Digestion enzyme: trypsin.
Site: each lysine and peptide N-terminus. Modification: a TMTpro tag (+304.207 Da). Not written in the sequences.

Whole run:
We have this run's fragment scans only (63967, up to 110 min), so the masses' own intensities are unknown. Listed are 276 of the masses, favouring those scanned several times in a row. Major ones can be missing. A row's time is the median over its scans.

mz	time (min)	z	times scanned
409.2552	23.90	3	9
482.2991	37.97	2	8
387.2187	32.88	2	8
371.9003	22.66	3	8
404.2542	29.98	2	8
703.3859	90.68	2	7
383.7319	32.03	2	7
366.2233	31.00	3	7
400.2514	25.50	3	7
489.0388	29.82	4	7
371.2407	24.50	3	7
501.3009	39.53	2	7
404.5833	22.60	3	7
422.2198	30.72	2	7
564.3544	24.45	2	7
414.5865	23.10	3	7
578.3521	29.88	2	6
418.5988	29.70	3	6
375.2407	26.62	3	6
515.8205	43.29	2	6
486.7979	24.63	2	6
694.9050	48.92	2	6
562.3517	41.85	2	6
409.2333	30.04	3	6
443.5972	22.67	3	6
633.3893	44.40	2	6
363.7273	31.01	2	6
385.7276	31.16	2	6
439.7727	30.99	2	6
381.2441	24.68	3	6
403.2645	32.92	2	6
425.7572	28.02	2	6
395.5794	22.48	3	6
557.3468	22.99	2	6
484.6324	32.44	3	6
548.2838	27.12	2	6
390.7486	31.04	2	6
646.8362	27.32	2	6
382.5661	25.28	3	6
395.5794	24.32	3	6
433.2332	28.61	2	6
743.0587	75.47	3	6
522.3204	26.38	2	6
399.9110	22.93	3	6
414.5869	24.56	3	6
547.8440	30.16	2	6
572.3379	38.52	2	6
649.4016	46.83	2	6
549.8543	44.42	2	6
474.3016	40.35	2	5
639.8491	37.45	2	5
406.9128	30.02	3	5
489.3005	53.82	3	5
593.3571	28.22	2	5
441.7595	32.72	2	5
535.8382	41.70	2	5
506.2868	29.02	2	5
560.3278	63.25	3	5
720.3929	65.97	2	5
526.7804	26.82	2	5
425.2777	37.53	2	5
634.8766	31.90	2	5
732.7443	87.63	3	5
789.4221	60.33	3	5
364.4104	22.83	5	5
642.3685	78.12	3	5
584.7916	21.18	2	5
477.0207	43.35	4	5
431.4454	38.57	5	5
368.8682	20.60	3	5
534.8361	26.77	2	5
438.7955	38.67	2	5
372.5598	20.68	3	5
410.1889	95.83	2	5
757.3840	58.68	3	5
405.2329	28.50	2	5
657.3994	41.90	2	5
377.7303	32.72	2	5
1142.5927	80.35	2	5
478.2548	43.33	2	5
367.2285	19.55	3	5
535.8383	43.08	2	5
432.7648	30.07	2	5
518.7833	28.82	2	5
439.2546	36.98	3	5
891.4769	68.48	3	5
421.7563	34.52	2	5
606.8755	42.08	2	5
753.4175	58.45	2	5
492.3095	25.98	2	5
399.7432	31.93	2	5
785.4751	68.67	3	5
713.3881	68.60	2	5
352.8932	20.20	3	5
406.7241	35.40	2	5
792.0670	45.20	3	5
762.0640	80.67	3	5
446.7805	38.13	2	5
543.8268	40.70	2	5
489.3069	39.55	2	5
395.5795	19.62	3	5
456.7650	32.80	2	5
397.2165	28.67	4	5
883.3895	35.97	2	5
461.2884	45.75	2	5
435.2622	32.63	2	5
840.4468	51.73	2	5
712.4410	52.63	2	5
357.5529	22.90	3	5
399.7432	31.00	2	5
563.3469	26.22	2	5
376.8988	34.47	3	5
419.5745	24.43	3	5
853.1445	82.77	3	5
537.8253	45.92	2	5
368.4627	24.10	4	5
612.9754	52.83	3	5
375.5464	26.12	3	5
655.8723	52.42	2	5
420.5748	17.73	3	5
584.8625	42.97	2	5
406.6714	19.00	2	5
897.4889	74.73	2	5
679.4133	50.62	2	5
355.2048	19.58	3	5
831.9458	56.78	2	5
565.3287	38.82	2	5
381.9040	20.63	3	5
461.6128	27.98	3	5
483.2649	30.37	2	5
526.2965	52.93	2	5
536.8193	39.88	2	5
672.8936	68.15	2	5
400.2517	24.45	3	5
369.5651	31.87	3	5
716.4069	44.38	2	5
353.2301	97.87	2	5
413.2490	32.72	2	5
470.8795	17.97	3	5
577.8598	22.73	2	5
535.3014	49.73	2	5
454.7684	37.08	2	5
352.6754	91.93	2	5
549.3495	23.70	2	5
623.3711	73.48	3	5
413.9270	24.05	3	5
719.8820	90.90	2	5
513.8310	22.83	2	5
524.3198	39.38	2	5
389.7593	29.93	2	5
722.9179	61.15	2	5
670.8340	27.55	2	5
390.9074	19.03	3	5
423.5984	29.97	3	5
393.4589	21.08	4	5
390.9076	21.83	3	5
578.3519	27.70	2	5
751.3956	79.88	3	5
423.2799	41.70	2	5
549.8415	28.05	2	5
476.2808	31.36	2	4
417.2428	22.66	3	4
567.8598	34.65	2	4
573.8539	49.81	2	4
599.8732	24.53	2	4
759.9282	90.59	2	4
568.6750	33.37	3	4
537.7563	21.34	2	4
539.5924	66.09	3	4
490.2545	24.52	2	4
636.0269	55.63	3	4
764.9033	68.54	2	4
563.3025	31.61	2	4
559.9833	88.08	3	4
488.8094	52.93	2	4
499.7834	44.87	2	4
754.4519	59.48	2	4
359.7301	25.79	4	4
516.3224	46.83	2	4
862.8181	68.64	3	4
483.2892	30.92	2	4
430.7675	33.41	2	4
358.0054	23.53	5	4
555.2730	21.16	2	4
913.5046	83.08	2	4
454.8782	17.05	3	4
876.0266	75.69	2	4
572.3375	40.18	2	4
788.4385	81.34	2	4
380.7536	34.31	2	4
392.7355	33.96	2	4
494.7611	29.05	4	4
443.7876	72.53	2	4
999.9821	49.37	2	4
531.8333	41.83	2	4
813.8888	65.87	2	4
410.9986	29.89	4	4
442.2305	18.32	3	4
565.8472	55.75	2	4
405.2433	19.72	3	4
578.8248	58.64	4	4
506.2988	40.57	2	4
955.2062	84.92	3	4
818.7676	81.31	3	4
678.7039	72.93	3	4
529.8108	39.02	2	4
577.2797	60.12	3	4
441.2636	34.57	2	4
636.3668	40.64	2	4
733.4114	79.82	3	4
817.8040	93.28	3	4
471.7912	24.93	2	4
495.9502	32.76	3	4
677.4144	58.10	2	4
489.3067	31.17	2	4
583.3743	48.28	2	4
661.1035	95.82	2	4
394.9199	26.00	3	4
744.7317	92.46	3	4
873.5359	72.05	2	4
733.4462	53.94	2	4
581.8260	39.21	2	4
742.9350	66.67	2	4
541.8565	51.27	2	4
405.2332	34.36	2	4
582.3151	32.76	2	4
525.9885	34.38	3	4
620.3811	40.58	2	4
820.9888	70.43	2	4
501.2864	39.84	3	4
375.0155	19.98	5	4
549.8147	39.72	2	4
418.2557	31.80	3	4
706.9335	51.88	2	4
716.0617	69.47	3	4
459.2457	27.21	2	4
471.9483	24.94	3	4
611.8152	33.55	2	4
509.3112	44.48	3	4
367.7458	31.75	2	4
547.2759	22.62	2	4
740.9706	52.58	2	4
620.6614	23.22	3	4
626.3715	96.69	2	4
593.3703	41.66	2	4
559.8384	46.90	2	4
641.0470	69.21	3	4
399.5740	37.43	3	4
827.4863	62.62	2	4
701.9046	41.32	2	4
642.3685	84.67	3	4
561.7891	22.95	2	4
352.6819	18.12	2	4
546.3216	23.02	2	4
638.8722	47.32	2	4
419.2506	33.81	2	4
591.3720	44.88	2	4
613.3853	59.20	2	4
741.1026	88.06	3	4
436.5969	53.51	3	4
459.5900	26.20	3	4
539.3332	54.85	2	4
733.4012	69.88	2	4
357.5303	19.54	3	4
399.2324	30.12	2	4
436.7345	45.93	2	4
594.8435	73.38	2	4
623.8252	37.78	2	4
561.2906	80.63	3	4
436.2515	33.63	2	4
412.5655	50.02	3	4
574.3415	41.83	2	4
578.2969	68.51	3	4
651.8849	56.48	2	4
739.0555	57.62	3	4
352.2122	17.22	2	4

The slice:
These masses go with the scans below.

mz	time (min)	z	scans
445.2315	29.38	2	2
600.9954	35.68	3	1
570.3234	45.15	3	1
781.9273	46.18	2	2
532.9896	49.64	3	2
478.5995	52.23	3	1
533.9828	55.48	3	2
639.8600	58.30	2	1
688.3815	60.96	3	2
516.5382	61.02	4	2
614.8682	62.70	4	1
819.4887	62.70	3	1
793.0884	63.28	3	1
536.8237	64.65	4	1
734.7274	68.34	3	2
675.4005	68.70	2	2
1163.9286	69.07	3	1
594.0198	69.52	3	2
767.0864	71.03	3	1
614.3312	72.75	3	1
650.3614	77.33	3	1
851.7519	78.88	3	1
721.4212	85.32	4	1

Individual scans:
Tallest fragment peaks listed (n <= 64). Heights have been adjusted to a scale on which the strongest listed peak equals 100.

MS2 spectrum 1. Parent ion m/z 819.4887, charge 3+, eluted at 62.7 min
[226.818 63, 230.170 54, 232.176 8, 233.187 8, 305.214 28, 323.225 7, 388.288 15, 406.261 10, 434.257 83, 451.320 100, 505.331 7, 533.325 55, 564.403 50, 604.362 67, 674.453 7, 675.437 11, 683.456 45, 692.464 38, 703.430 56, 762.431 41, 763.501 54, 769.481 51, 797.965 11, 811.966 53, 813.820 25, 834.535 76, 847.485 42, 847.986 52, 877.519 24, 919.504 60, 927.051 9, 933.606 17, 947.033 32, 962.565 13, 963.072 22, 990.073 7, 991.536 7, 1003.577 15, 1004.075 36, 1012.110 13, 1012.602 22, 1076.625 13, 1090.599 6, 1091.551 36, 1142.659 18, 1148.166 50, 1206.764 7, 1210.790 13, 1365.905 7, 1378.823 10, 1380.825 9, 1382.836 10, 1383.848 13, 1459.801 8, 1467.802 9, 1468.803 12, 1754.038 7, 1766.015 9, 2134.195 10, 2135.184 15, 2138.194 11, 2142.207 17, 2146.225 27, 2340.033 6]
Candidate sequences:
- EVAVTDGDKVAAQIK | 99%
Fragment ions: 305.214 -> whole tag, 406.261 -> a1, 434.257 -> b1, 451.320 -> y1, 505.331 -> a2, 533.325 -> b2, 564.403 -> y2, 604.362 -> b3, 674.453 -> y3-H2O, 675.437 -> y3-NH3, 683.456 -> y7 2+, 692.464 -> y3, 703.430 -> b4, 762.431 -> b9 2+, 763.501 -> y4, 769.481 -> y9 2+, 811.966 -> b10 2+, 813.820 -> precursor-NH3 3+, 834.535 -> y5, 847.485 -> b11 2+, 847.986 -> b11 2+ isotope, 877.519 -> y11 2+, 919.504 -> b6, 927.051 -> y12 2+, 933.606 -> y6, 947.033 -> b13 2+, 962.565 -> y13 2+, 963.072 -> y13 2+ isotope, 1003.577 -> b14 2+, 1004.075 -> b14 2+ isotope, 1012.110 -> y14 2+, 1012.602 -> y14 2+ isotope, 1091.551 -> b8, 1365.905 -> y7, 1754.038 -> y11

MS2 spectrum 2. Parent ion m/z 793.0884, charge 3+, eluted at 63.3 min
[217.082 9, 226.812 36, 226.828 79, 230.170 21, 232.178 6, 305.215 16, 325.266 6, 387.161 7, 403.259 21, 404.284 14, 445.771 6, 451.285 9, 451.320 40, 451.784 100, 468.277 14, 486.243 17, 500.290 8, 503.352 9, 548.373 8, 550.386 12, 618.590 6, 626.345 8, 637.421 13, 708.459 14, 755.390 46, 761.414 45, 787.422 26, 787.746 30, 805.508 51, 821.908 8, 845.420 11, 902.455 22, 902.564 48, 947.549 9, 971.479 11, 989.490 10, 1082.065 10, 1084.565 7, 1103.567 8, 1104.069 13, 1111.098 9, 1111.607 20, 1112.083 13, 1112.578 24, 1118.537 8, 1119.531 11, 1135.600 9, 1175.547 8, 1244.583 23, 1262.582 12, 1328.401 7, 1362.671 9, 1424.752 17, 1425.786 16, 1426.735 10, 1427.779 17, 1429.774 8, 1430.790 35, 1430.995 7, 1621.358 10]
Candidate sequences:
- YGTEFSEGSVNPPASVK | 99%
Fragment ions: 217.082 -> int. SE, 305.215 -> whole tag, 403.259 -> y5 2+, 451.320 -> y1, 451.784 -> y6 2+, 468.277 -> b1, 500.290 -> y7-NH3 2+, 550.386 -> y2, 626.345 -> b3, 637.421 -> y3, 708.459 -> y4, 755.390 -> b4, 787.422 -> precursor-NH3 3+, 805.508 -> y5, 902.455 -> b5, 902.564 -> y6, 971.479 -> b6-H2O, 989.490 -> b6, 1118.537 -> b7, 1119.531 -> b7 isotope, 1175.547 -> b8, 1244.583 -> b9-H2O, 1262.582 -> b9

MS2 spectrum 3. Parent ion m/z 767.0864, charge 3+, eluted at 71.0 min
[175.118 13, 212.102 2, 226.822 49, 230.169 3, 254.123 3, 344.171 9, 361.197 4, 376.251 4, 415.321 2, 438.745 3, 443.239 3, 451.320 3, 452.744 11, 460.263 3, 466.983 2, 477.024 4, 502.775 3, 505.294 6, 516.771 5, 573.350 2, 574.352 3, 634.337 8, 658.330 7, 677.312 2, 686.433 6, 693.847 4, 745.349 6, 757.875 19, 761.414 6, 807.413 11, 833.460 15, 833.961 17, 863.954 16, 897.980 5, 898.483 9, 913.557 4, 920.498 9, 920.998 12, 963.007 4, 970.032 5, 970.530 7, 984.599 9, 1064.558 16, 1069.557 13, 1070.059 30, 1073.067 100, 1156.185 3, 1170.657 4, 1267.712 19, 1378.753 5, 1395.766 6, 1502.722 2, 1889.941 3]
Candidate sequences:
- AEENRQPGEAQVLLVWR | 99%
Fragment ions: 175.118 -> y1, 344.171 -> y2-NH3, 361.197 -> y2, 376.251 -> b1, 443.239 -> y3-NH3, 452.744 -> b5 2+, 460.263 -> y3, 505.294 -> b2, 516.771 -> b6 2+, 573.350 -> y4, 634.337 -> b3, 658.330 -> b9 2+, 686.433 -> y5, 693.847 -> b10 2+, 757.875 -> b11 2+, 761.414 -> precursor-NH3 3+, 807.413 -> b12 2+, 833.460 -> y14 2+, 833.961 -> y14 2+ isotope, 863.954 -> b13 2+, 897.980 -> y15 2+, 898.483 -> y15 2+ isotope, 913.557 -> y7, 920.498 -> b14 2+, 920.998 -> b14 2+ isotope, 970.032 -> b15 2+, 970.530 -> b15 2+ isotope, 984.599 -> y8, 1170.657 -> y10, 1267.712 -> y11, 1378.753 -> y12-NH3, 1395.766 -> y12

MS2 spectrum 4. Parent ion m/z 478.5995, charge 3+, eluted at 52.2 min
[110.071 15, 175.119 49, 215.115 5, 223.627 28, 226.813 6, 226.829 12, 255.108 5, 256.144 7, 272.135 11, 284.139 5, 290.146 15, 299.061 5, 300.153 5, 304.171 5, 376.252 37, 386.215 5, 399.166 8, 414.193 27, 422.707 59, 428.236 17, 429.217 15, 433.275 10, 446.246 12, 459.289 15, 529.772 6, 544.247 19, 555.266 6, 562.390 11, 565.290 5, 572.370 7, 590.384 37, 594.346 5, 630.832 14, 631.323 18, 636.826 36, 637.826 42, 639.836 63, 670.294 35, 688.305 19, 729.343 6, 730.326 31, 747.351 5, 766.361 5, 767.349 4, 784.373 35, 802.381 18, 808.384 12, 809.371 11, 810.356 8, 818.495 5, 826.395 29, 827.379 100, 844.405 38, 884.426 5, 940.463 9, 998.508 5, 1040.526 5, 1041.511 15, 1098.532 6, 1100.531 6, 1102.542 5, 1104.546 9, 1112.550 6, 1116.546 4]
Candidate sequences:
- ATIPWDRDR | 99%
Fragment ions: 175.119 -> y1, 215.115 -> y3-NH3 2+, 223.627 -> y3 2+, 256.144 -> int. PW-CO, 272.135 -> y2-H2O, 284.139 -> int. PW, 290.146 -> y2, 376.252 -> b1, 399.166 -> int. PWD, 414.193 -> y6-NH3 2+, 422.707 -> y6 2+, 428.236 -> y3-H2O, 429.217 -> y3-NH3, 446.246 -> y3, 459.289 -> b2-H2O, 529.772 -> y8 2+, 544.247 -> y4-NH3, 555.266 -> int. PWDR, 562.390 -> a3, 572.370 -> b3-H2O, 590.384 -> b3, 670.294 -> int. PWDRD, 729.343 -> y5-H2O, 730.326 -> y5-NH3, 747.351 -> y5, 826.395 -> y6-H2O, 827.379 -> y6-NH3, 844.405 -> y6, 940.463 -> y7-NH3, 1040.526 -> y8-H2O, 1041.511 -> y8-NH3

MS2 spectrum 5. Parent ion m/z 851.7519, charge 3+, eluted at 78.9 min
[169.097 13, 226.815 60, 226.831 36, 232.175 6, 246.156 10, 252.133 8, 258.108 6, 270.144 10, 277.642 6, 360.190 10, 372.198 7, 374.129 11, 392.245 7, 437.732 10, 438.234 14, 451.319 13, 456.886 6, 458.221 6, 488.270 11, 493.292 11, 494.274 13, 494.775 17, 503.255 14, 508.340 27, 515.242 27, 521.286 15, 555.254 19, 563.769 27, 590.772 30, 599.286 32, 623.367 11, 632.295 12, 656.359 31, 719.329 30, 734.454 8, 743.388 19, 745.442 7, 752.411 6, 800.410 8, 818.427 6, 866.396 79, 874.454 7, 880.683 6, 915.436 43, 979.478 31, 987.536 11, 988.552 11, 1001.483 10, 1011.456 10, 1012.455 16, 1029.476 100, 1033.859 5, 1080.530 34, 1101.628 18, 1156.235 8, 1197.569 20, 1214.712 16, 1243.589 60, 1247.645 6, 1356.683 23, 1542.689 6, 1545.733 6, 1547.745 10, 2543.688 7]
Candidate sequences:
- STYSGDNPAIYTIFSEQEAR | 99%
Fragment ions: 169.097 -> int. PA, 246.156 -> y2, 252.133 -> y4 2+, 258.108 -> int. EQ, 374.129 -> int. SGDN, 392.245 -> b1, 493.292 -> b2, 503.255 -> y4, 632.295 -> y5, 656.359 -> b3, 719.329 -> y6, 743.388 -> b4, 800.410 -> b5, 866.396 -> y7, 915.436 -> b6, 979.478 -> y8, 1001.483 -> a7, 1011.456 -> b7-H2O, 1012.455 -> b7-NH3, 1029.476 -> b7, 1080.530 -> y9, 1197.569 -> b9, 1243.589 -> y10, 1356.683 -> y11

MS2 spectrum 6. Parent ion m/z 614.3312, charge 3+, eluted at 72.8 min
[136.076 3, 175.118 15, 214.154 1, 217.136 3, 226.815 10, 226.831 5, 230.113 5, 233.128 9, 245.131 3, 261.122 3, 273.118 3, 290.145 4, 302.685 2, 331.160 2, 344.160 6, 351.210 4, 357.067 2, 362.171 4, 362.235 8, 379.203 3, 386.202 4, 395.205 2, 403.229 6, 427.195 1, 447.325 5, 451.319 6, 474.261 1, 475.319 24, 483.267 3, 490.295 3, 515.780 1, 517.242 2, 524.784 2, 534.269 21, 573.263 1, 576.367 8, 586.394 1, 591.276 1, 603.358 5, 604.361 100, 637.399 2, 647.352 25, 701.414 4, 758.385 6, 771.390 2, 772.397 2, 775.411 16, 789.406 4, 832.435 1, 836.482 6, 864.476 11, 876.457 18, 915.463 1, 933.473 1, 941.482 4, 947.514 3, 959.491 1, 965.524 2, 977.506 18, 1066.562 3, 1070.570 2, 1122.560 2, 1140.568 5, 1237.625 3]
Candidate sequences:
- GLEPYTTQIMIDR | 99%
Fragment ions: 136.076 -> imm. Y, 175.118 -> y1, 217.136 -> int. IM-CO, 230.113 -> int. TQ, 233.128 -> int. PY-CO, 245.131 -> int. IM, 261.122 -> int. PY, 273.118 -> y2-NH3, 290.145 -> y2, 331.160 -> int. TTQ, 344.160 -> int. PYT-H2O, 362.171 -> int. PYT, 362.235 -> b1, 379.203 -> y6-H2O 2+, 386.202 -> y3-NH3, 403.229 -> y3, 447.325 -> a2, 475.319 -> b2, 517.242 -> y4-NH3, 534.269 -> y4, 576.367 -> a3, 591.276 -> int. PYTTQ, 604.361 -> b3, 647.352 -> y5, 701.414 -> b4, 758.385 -> y6-NH3, 775.411 -> y6, 836.482 -> a5, 864.476 -> b5, 876.457 -> y7, 947.514 -> b6-H2O, 959.491 -> y8-H2O, 965.524 -> b6, 977.506 -> y8, 1066.562 -> b7, 1122.560 -> y9-H2O, 1140.568 -> y9, 1237.625 -> y10

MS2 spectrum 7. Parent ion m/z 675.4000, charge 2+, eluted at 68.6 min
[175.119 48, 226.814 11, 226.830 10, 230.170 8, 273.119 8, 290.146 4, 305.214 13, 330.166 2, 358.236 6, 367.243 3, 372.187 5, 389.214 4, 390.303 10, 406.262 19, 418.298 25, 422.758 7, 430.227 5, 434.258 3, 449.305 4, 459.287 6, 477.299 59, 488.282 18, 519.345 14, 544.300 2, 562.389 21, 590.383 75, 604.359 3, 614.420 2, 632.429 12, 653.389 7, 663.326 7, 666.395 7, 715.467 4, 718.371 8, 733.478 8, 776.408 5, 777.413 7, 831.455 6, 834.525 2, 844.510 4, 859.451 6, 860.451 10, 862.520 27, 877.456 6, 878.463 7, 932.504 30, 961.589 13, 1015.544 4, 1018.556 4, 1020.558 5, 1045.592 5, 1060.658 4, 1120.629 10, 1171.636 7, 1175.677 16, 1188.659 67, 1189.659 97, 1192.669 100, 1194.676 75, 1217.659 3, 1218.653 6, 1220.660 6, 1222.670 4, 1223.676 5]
Candidate sequences:
- ITITEVVDR | 99%
Fragment ions: 175.119 -> y1, 273.119 -> y2-NH3, 290.146 -> y2, 305.214 -> whole tag, 330.166 -> int. TEV, 372.187 -> y3-NH3, 389.214 -> y3, 390.303 -> a1, 418.298 -> b1, 488.282 -> y4, 519.345 -> b2, 614.420 -> b3-H2O, 632.429 -> b3, 666.395 -> precursor-H2O 2+, 715.467 -> b4-H2O, 718.371 -> y6, 733.478 -> b4, 831.455 -> y7, 834.525 -> a5, 844.510 -> b5-H2O, 862.520 -> b5, 932.504 -> y8, 961.589 -> b6, 1060.658 -> b7, 1175.677 -> b8

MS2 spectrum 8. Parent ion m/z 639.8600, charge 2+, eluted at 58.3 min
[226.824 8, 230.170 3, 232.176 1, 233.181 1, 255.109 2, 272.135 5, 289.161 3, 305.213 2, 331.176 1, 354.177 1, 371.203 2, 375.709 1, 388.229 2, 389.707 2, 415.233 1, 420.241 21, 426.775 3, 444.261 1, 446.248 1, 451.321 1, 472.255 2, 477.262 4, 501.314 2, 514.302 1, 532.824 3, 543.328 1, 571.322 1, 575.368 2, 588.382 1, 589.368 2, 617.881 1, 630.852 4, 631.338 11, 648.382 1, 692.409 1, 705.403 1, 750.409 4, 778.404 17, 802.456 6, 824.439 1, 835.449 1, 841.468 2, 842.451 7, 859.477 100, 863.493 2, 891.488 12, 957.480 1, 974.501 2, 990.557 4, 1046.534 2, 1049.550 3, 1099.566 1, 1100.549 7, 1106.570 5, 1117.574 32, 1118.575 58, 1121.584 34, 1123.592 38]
Candidate sequences:
- DGPGFLVNR | 99%
Fragment ions: 272.135 -> y2-NH3, 289.161 -> y2, 305.213 -> whole tag, 371.203 -> y3-NH3, 388.229 -> y3, 415.233 -> int. PGFL, 420.241 -> b1, 477.262 -> b2, 501.314 -> y4, 514.302 -> int. PGFLV, 630.852 -> precursor-H2O 2+, 631.338 -> b4, 648.382 -> y5, 705.403 -> y6, 750.409 -> a5, 778.404 -> b5, 802.456 -> y7, 842.451 -> y8-NH3, 859.477 -> y8, 863.493 -> a6, 891.488 -> b6, 990.557 -> b7

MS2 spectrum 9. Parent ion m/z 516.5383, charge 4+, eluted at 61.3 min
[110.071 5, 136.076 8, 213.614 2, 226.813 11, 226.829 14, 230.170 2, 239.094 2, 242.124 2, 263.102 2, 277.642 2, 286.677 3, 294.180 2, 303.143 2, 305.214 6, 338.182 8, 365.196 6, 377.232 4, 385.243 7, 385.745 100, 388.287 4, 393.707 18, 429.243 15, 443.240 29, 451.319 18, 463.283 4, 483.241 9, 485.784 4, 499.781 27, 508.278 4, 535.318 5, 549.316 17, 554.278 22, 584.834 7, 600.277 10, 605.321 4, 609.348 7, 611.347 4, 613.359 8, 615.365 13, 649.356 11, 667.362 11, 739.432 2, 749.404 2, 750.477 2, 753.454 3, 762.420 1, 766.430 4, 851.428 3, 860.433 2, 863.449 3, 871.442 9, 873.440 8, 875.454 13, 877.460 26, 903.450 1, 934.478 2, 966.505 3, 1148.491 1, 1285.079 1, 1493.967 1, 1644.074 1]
Candidate sequences:
- ASHEGVLVAEVIAGHNR | 99%
Fragment ions: 110.071 -> imm. H, 213.614 -> y3 2+, 242.124 -> y4 2+, 277.642 -> y5 2+, 305.214 -> whole tag, 365.196 -> b4 2+, 393.707 -> b5 2+, 443.240 -> b6 2+, 463.283 -> b2, 483.241 -> y4, 499.781 -> b7 2+, 549.316 -> b8 2+, 554.278 -> y5, 584.834 -> b9 2+, 649.356 -> b10 2+, 667.362 -> y6, 749.404 -> y7-NH3, 766.430 -> y7, 877.460 -> y8-H2O, 966.505 -> y9

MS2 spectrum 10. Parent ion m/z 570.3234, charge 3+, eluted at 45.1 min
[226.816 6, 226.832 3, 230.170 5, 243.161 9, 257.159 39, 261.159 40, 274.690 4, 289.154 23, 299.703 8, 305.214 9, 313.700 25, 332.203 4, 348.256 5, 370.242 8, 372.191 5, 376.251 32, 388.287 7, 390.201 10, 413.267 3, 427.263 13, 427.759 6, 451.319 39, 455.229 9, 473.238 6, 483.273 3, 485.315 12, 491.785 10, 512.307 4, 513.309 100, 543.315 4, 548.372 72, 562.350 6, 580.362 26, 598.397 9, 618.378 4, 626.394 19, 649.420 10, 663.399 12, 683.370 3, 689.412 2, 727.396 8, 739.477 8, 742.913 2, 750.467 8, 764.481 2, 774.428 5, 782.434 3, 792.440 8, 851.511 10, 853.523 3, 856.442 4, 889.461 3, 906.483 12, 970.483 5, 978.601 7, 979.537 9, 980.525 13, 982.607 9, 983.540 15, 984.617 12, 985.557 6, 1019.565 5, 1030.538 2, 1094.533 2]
Candidate sequences:
- AHILNEM[Oxidation]EK | 99%
Fragment ions: 257.159 -> b2 2+, 305.214 -> whole tag, 313.700 -> b3 2+, 348.256 -> a1, 370.242 -> b4 2+, 376.251 -> b1, 427.263 -> b5 2+, 451.319 -> y1, 483.273 -> b6-NH3 2+, 485.315 -> a2, 491.785 -> b6 2+, 513.309 -> b2, 562.350 -> y2-H2O, 580.362 -> y2, 598.397 -> a3, 626.394 -> b3, 663.399 -> y3-CH4SO, 727.396 -> y3, 739.477 -> b4, 792.440 -> y4-CH4SO, 853.523 -> b5, 856.442 -> y4, 906.483 -> y5-CH4SO, 970.483 -> y5, 1019.565 -> y6-CH4SO

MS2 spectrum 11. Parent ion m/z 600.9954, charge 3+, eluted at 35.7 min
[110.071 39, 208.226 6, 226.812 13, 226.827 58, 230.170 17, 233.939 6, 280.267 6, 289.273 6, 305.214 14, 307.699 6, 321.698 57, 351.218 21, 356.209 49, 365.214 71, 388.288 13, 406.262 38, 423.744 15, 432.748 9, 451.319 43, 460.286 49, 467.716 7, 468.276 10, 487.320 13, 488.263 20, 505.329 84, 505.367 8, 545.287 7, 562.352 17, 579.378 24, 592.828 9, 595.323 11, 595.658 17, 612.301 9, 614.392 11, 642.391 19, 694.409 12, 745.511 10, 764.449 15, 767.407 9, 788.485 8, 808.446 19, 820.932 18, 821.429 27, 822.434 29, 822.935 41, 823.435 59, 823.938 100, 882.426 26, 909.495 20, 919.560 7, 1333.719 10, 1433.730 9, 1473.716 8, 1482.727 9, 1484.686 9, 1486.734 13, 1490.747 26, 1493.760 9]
Candidate sequences:
- TVHSYTNDQK | 99%
Fragment ions: 110.071 -> imm. H, 305.214 -> whole tag, 321.698 -> b3 2+, 356.209 -> b4-H2O 2+, 365.214 -> b4 2+, 406.262 -> b1, 451.319 -> y1, 487.320 -> b2-H2O, 488.263 -> b6-H2O 2+, 505.329 -> b2, 545.287 -> b7-H2O 2+, 562.352 -> y2-NH3, 579.378 -> y2, 595.323 -> precursor-NH3 3+, 595.658 -> precursor-NH3 3+ isotope, 614.392 -> a3, 642.391 -> b3, 694.409 -> y3, 808.446 -> y4, 909.495 -> y5

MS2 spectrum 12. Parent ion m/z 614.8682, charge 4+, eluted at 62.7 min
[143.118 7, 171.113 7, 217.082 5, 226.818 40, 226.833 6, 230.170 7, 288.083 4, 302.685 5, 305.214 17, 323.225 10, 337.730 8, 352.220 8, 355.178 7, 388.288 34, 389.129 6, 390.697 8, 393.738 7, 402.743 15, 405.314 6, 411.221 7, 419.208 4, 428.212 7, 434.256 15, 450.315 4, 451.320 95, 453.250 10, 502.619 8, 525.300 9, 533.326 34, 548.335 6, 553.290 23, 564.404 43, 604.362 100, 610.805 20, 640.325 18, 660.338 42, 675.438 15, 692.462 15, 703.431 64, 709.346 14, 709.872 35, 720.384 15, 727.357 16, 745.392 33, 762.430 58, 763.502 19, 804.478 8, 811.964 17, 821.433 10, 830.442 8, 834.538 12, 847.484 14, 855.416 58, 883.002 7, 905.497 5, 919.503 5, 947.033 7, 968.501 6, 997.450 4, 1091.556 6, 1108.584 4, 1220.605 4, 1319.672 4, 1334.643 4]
Same neutral mass as scan 1, at another charge and at about the same time. Recurring here: scan 1's b10 2+, b11 2+, b13 2+, y1, y2, y3, y4 and y5.
Candidate sequences:
- EVAVTDGDKVAAQIK | 99%
Fragment ions: 143.118 -> int. VA-CO, 171.113 -> int. VA, 217.082 -> int. TD, 288.083 -> int. DGD, 305.214 -> whole tag, 389.129 -> int. TDGD, 434.256 -> b1, 451.320 -> y1, 533.326 -> b2, 548.335 -> int. DK, 564.404 -> y2, 604.362 -> b3, 675.438 -> y3-NH3, 692.462 -> y3, 703.431 -> b4, 720.384 -> int. DGDK, 762.430 -> b9 2+, 763.502 -> y4, 804.478 -> b5, 811.964 -> b10 2+, 834.538 -> y5, 847.484 -> b11 2+, 883.002 -> b12 2+, 919.503 -> b6, 947.033 -> b13 2+, 1091.556 -> b8

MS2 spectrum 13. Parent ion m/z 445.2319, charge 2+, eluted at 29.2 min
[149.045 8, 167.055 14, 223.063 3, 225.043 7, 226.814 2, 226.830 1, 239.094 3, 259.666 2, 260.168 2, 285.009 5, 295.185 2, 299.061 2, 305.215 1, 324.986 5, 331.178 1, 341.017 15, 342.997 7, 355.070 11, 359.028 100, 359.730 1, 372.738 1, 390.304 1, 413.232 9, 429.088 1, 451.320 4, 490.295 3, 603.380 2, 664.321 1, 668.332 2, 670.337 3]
Candidate sequences: unknown

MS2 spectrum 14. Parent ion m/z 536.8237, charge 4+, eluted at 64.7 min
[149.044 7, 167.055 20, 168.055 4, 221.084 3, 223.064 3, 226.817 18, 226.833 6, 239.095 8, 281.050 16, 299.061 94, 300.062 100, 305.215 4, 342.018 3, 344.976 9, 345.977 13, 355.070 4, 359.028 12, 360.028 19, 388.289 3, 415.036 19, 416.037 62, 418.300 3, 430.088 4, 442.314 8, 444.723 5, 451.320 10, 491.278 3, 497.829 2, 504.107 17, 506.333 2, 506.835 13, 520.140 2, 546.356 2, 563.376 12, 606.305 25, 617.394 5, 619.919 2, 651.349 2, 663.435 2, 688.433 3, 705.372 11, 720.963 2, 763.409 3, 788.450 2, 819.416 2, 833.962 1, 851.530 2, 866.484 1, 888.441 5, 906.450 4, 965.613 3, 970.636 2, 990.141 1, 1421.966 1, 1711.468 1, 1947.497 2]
Candidate sequences:
- ADDVNSLIEKK | 99%
Fragment ions: 305.215 -> whole tag, 442.314 -> y2 2+, 451.320 -> y1, 491.278 -> b2, 497.829 -> y3-H2O 2+, 506.835 -> y3 2+, 563.376 -> y4 2+, 606.305 -> b3, 619.919 -> y5 2+, 663.435 -> y6 2+, 705.372 -> b4, 819.416 -> b5, 888.441 -> b6-H2O, 906.450 -> b6

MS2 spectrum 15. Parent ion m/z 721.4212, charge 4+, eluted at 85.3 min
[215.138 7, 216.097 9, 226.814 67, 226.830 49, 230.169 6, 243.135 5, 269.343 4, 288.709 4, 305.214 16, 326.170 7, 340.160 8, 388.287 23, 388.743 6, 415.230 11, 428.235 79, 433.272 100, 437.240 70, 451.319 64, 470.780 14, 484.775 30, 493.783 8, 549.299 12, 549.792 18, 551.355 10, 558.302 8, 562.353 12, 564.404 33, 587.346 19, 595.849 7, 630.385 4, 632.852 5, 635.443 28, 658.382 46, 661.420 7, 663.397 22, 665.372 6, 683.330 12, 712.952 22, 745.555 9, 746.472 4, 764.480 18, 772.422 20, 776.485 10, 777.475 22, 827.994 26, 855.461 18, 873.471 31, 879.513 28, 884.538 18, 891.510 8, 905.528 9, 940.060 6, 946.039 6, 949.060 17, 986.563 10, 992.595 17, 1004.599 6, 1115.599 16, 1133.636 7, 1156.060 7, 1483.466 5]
Candidate sequences:
- QPGANTLELTEKIDEALK | 99%
Fragment ions: 215.138 -> int. TL, 216.097 -> int. NT, 243.135 -> int. LE, 305.214 -> whole tag, 340.160 -> int. PGAN, 433.272 -> b1, 451.319 -> y1, 562.353 -> int. EK, 564.404 -> y2, 587.346 -> b3, 630.385 -> a4, 635.443 -> y3, 658.382 -> b4, 661.420 -> int. KID, 663.397 -> int. TEK, 712.952 -> y7 2+, 746.472 -> y4-H2O, 764.480 -> y4, 772.422 -> b5, 776.485 -> int. LTEK, 777.475 -> y8 2+, 827.994 -> y9 2+, 855.461 -> b6-H2O, 873.471 -> b6, 879.513 -> y5, 884.538 -> y10 2+, 940.060 -> y11-H2O 2+, 946.039 -> b12 2+, 949.060 -> y11 2+, 986.563 -> b7, 992.595 -> y6, 1115.599 -> b8

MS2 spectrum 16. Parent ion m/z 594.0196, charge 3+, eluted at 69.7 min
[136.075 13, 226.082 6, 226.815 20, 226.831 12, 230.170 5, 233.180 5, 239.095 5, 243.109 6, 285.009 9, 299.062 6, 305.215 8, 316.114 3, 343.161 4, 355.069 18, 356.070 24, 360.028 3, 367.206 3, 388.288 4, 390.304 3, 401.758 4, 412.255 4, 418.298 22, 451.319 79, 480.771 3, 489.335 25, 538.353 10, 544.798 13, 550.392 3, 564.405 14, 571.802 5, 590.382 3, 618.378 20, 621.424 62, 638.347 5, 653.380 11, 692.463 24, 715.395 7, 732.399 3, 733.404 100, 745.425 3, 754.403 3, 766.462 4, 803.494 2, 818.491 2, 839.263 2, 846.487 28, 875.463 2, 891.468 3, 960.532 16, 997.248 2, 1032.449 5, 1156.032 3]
Candidate sequences:
- LAEDLNQAGLK | 99%
Fragment ions: 243.109 -> int. NQ, 305.215 -> whole tag, 316.114 -> int. AED, 343.161 -> int. DLN, 390.304 -> a1, 418.298 -> b1, 451.319 -> y1, 489.335 -> b2, 564.405 -> y2, 590.382 -> a3, 618.378 -> b3, 621.424 -> y3, 692.463 -> y4, 715.395 -> b4-H2O, 733.404 -> b4, 803.494 -> y5-NH3, 818.491 -> a5, 846.487 -> b5, 960.532 -> b6

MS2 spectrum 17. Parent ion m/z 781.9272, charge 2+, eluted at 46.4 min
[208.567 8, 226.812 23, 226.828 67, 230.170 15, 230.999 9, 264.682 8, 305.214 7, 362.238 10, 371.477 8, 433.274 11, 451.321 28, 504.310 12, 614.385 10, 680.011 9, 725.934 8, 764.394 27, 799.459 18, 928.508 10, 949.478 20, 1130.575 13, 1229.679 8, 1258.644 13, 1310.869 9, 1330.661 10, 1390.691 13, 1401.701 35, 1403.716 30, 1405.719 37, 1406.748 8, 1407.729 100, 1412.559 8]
Candidate sequences:
- GAAMEGQYK | 99%
Fragment ions: 305.214 -> whole tag, 362.238 -> b1, 433.274 -> b2, 451.321 -> y1, 504.310 -> b3, 614.385 -> y2, 764.394 -> b5, 799.459 -> y4, 928.508 -> y5, 949.478 -> b7

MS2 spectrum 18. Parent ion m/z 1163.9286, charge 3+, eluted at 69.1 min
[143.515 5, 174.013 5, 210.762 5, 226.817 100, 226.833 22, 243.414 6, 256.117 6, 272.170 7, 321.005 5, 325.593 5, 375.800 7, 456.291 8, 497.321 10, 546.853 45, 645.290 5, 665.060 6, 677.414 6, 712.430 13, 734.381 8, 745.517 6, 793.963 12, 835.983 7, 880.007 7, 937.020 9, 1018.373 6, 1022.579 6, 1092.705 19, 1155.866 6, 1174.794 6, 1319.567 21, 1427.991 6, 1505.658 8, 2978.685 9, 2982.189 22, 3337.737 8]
Candidate sequences:
- QKGAVPYAYTANLGQPDEEDYDAIPR | 90%
Fragment ions: 272.170 -> y2, 456.291 -> y4, 497.321 -> b4 2+, 546.853 -> b5 2+, 712.430 -> b8 2+, 734.381 -> y6, 793.963 -> b9 2+, 835.983 -> b10-NH3 2+, 880.007 -> b11 2+, 937.020 -> b12 2+, 1092.705 -> b5, 1319.567 -> y11

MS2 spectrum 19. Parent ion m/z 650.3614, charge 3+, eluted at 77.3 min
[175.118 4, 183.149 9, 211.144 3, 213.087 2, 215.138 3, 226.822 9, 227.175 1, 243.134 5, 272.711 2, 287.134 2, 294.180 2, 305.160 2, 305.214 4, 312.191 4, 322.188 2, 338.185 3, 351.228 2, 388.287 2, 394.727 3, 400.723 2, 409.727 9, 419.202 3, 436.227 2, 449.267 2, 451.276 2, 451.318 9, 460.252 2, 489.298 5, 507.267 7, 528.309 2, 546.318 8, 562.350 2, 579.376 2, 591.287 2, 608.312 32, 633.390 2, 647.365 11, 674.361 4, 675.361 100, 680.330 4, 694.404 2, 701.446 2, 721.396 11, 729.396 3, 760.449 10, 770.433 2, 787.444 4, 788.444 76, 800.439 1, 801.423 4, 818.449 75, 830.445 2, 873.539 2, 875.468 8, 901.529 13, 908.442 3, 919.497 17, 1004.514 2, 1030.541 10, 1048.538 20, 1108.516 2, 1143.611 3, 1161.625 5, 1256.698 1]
Candidate sequences:
- PSGEIIETPITANFR | 99%
Fragment ions: 175.118 -> y1, 183.149 -> int. PI-CO, 211.144 -> int. PI, 215.138 -> int. IT, 227.175 -> int. II, 243.134 -> int. EI, 287.134 -> int. TAN, 294.180 -> int. TPI-H2O, 305.160 -> y2-NH3, 305.214 -> whole tag, 312.191 -> int. TPI, 322.188 -> y2, 400.723 -> y7-H2O 2+, 409.727 -> y7 2+, 419.202 -> y3-NH3, 436.227 -> y3, 460.252 -> y8 2+, 489.298 -> b2, 507.267 -> y4, 528.309 -> b3-H2O, 546.318 -> b3, 591.287 -> y5-NH3, 608.312 -> y5, 647.365 -> a4, 675.361 -> b4, 721.396 -> y6, 760.449 -> a5, 770.433 -> b5-H2O, 788.444 -> b5, 800.439 -> y7-H2O, 801.423 -> y7-NH3, 818.449 -> y7, 873.539 -> a6, 901.529 -> b6, 919.497 -> y8, 1048.538 -> y9, 1143.611 -> y10-H2O, 1161.625 -> y10, 1256.698 -> y11-H2O

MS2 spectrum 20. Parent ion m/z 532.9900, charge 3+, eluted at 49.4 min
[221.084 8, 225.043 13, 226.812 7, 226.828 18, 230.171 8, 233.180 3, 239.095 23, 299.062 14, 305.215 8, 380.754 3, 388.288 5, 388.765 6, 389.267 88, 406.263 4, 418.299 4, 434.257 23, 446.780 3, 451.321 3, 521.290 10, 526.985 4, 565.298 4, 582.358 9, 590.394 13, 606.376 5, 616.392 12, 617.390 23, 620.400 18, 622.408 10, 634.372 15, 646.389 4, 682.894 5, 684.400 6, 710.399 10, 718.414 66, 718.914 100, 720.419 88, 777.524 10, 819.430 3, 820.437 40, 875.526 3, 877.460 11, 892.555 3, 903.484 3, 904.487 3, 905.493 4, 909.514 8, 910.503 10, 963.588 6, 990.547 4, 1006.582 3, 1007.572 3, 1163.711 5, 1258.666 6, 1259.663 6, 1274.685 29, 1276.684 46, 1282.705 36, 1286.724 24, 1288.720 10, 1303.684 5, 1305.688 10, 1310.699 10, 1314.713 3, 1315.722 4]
Candidate sequences:
- ESLADGIKR | 99%
Fragment ions: 305.215 -> whole tag, 380.754 -> y4-NH3 2+, 389.267 -> y4 2+, 406.263 -> a1, 434.257 -> b1, 446.780 -> y5 2+, 521.290 -> b2, 526.985 -> precursor-H2O 3+, 582.358 -> y8 2+, 590.394 -> y2-NH3, 606.376 -> a3, 634.372 -> b3, 777.524 -> y4, 820.437 -> b5, 875.526 -> y5-NH3, 877.460 -> b6, 892.555 -> y5, 963.588 -> y6, 990.547 -> b7, 1163.711 -> y8

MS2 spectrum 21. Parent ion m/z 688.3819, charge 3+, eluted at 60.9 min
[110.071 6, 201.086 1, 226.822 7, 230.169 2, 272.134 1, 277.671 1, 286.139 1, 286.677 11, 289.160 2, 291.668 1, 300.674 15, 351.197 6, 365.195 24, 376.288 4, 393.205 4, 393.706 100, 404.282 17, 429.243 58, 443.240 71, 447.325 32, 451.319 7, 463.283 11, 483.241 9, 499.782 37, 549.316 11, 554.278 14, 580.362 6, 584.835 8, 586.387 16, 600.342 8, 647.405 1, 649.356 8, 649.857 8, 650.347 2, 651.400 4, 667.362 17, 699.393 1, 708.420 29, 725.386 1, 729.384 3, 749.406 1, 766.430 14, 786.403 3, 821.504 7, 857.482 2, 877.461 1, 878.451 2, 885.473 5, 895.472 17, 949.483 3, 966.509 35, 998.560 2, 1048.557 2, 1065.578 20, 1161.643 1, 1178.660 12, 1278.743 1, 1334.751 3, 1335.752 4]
Same neutral mass as scan 9, at another charge and at about the same time. Recurring here: that scan's b8 2+, b9 2+, b10 2+, y4, y5, y6, y7 and y9.
Candidate sequences:
- ASHEGVLVAEVIAGHNR | 99%
Fragment ions: 110.071 -> imm. H, 201.086 -> int. AE, 272.134 -> y2-NH3, 286.139 -> int. EGV, 289.160 -> y2, 291.668 -> b3-H2O 2+, 300.674 -> b3 2+, 365.195 -> b4 2+, 393.706 -> b5 2+, 443.240 -> b6 2+, 463.283 -> b2, 483.241 -> y4, 499.782 -> b7 2+, 549.316 -> b8 2+, 554.278 -> y5, 584.835 -> b9 2+, 600.342 -> b3, 649.356 -> b10 2+, 649.857 -> b10 2+ isotope, 667.362 -> y6, 729.384 -> b4, 749.406 -> y7-NH3, 766.430 -> y7, 786.403 -> b5, 857.482 -> a6, 877.461 -> y8-H2O, 878.451 -> y8-NH3, 885.473 -> b6, 895.472 -> y8, 949.483 -> y9-NH3, 966.509 -> y9, 998.560 -> b7, 1048.557 -> y10-NH3, 1065.578 -> y10, 1161.643 -> y11-NH3, 1178.660 -> y11, 1334.751 -> y13, 1335.752 -> y13 isotope

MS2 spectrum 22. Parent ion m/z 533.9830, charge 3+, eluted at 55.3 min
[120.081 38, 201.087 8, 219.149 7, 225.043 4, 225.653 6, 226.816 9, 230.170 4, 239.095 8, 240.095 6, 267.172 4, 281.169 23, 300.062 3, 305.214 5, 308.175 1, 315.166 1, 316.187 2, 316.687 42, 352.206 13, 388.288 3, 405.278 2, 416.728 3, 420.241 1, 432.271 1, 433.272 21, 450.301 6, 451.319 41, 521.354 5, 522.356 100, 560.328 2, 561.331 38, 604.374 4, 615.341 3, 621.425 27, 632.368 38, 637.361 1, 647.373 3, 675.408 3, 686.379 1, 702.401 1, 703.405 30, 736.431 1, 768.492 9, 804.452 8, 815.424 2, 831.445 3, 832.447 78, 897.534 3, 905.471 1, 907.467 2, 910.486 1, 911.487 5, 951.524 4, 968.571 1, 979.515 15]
Candidate sequences:
- QQAAEFVAK | 99%
Fragment ions: 120.081 -> imm. F, 201.087 -> int. AE, 305.214 -> whole tag, 405.278 -> a1, 433.272 -> b1, 451.319 -> y1, 522.356 -> y2, 561.331 -> b2, 604.374 -> a3, 615.341 -> b3-NH3, 621.425 -> y3, 632.368 -> b3, 675.408 -> a4, 686.379 -> b4-NH3, 703.405 -> b4, 768.492 -> y4, 804.452 -> a5, 815.424 -> b5-NH3, 832.447 -> b5, 897.534 -> y5, 951.524 -> a6, 968.571 -> y6, 979.515 -> b6

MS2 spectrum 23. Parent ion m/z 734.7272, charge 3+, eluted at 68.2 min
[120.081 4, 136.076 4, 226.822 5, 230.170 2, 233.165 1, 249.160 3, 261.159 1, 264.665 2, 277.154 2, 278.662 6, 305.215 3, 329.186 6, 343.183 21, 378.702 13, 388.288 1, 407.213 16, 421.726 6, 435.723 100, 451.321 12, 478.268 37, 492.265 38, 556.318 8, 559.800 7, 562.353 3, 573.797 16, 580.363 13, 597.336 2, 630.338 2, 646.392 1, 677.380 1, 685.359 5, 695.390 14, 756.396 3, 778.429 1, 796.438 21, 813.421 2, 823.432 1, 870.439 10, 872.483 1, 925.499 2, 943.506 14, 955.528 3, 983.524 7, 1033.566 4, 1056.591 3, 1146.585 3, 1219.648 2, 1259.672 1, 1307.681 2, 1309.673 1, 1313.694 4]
Candidate sequences:
- NHEAGGIYLFTDEK | 99%
Fragment ions: 120.081 -> imm. F, 136.076 -> imm. Y, 233.165 -> int. LF-CO, 249.160 -> int. IY-CO, 261.159 -> int. LF, 277.154 -> int. IY, 278.662 -> b2 2+, 305.215 -> whole tag, 343.183 -> b3 2+, 378.702 -> b4 2+, 407.213 -> b5 2+, 435.723 -> b6 2+, 451.321 -> y1, 492.265 -> b7 2+, 556.318 -> b2, 562.353 -> y2-H2O, 573.797 -> b8 2+, 580.363 -> y2, 630.338 -> b9 2+, 677.380 -> y3-H2O, 685.359 -> b3, 695.390 -> y3, 756.396 -> b4, 778.429 -> y4-H2O, 796.438 -> y4, 813.421 -> b5, 870.439 -> b6, 925.499 -> y5-H2O, 943.506 -> y5, 955.528 -> a7, 983.524 -> b7, 1056.591 -> y6, 1146.585 -> b8, 1219.648 -> y7, 1259.672 -> b9

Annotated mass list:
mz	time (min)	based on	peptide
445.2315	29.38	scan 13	no label
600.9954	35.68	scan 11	TVHSYTNDQK
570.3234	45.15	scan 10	AHILNEM[Oxidation]EK
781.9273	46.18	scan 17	GAAMEGQYK
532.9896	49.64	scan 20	ESLADGIKR
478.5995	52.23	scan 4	ATIPWDRDR
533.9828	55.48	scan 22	QQAAEFVAK
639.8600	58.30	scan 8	DGPGFLVNR
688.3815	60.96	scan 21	ASHEGVLVAEVIAGHNR
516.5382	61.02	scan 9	ASHEGVLVAEVIAGHNR
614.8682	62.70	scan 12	EVAVTDGDKVAAQIK
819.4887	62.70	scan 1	EVAVTDGDKVAAQIK
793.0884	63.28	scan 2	YGTEFSEGSVNPPASVK
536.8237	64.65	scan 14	ADDVNSLIEKK
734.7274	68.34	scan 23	NHEAGGIYLFTDEK
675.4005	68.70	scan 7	ITITEVVDR
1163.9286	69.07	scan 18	QKGAVPYAYTANLGQPDEEDYDAIPR
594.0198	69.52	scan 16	LAEDLNQAGLK
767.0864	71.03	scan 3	AEENRQPGEAQVLLVWR
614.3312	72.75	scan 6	GLEPYTTQIMIDR
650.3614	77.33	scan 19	PSGEIIETPITANFR
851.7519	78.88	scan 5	STYSGDNPAIYTIFSEQEAR
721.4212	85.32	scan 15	QPGANTLELTEKIDEALK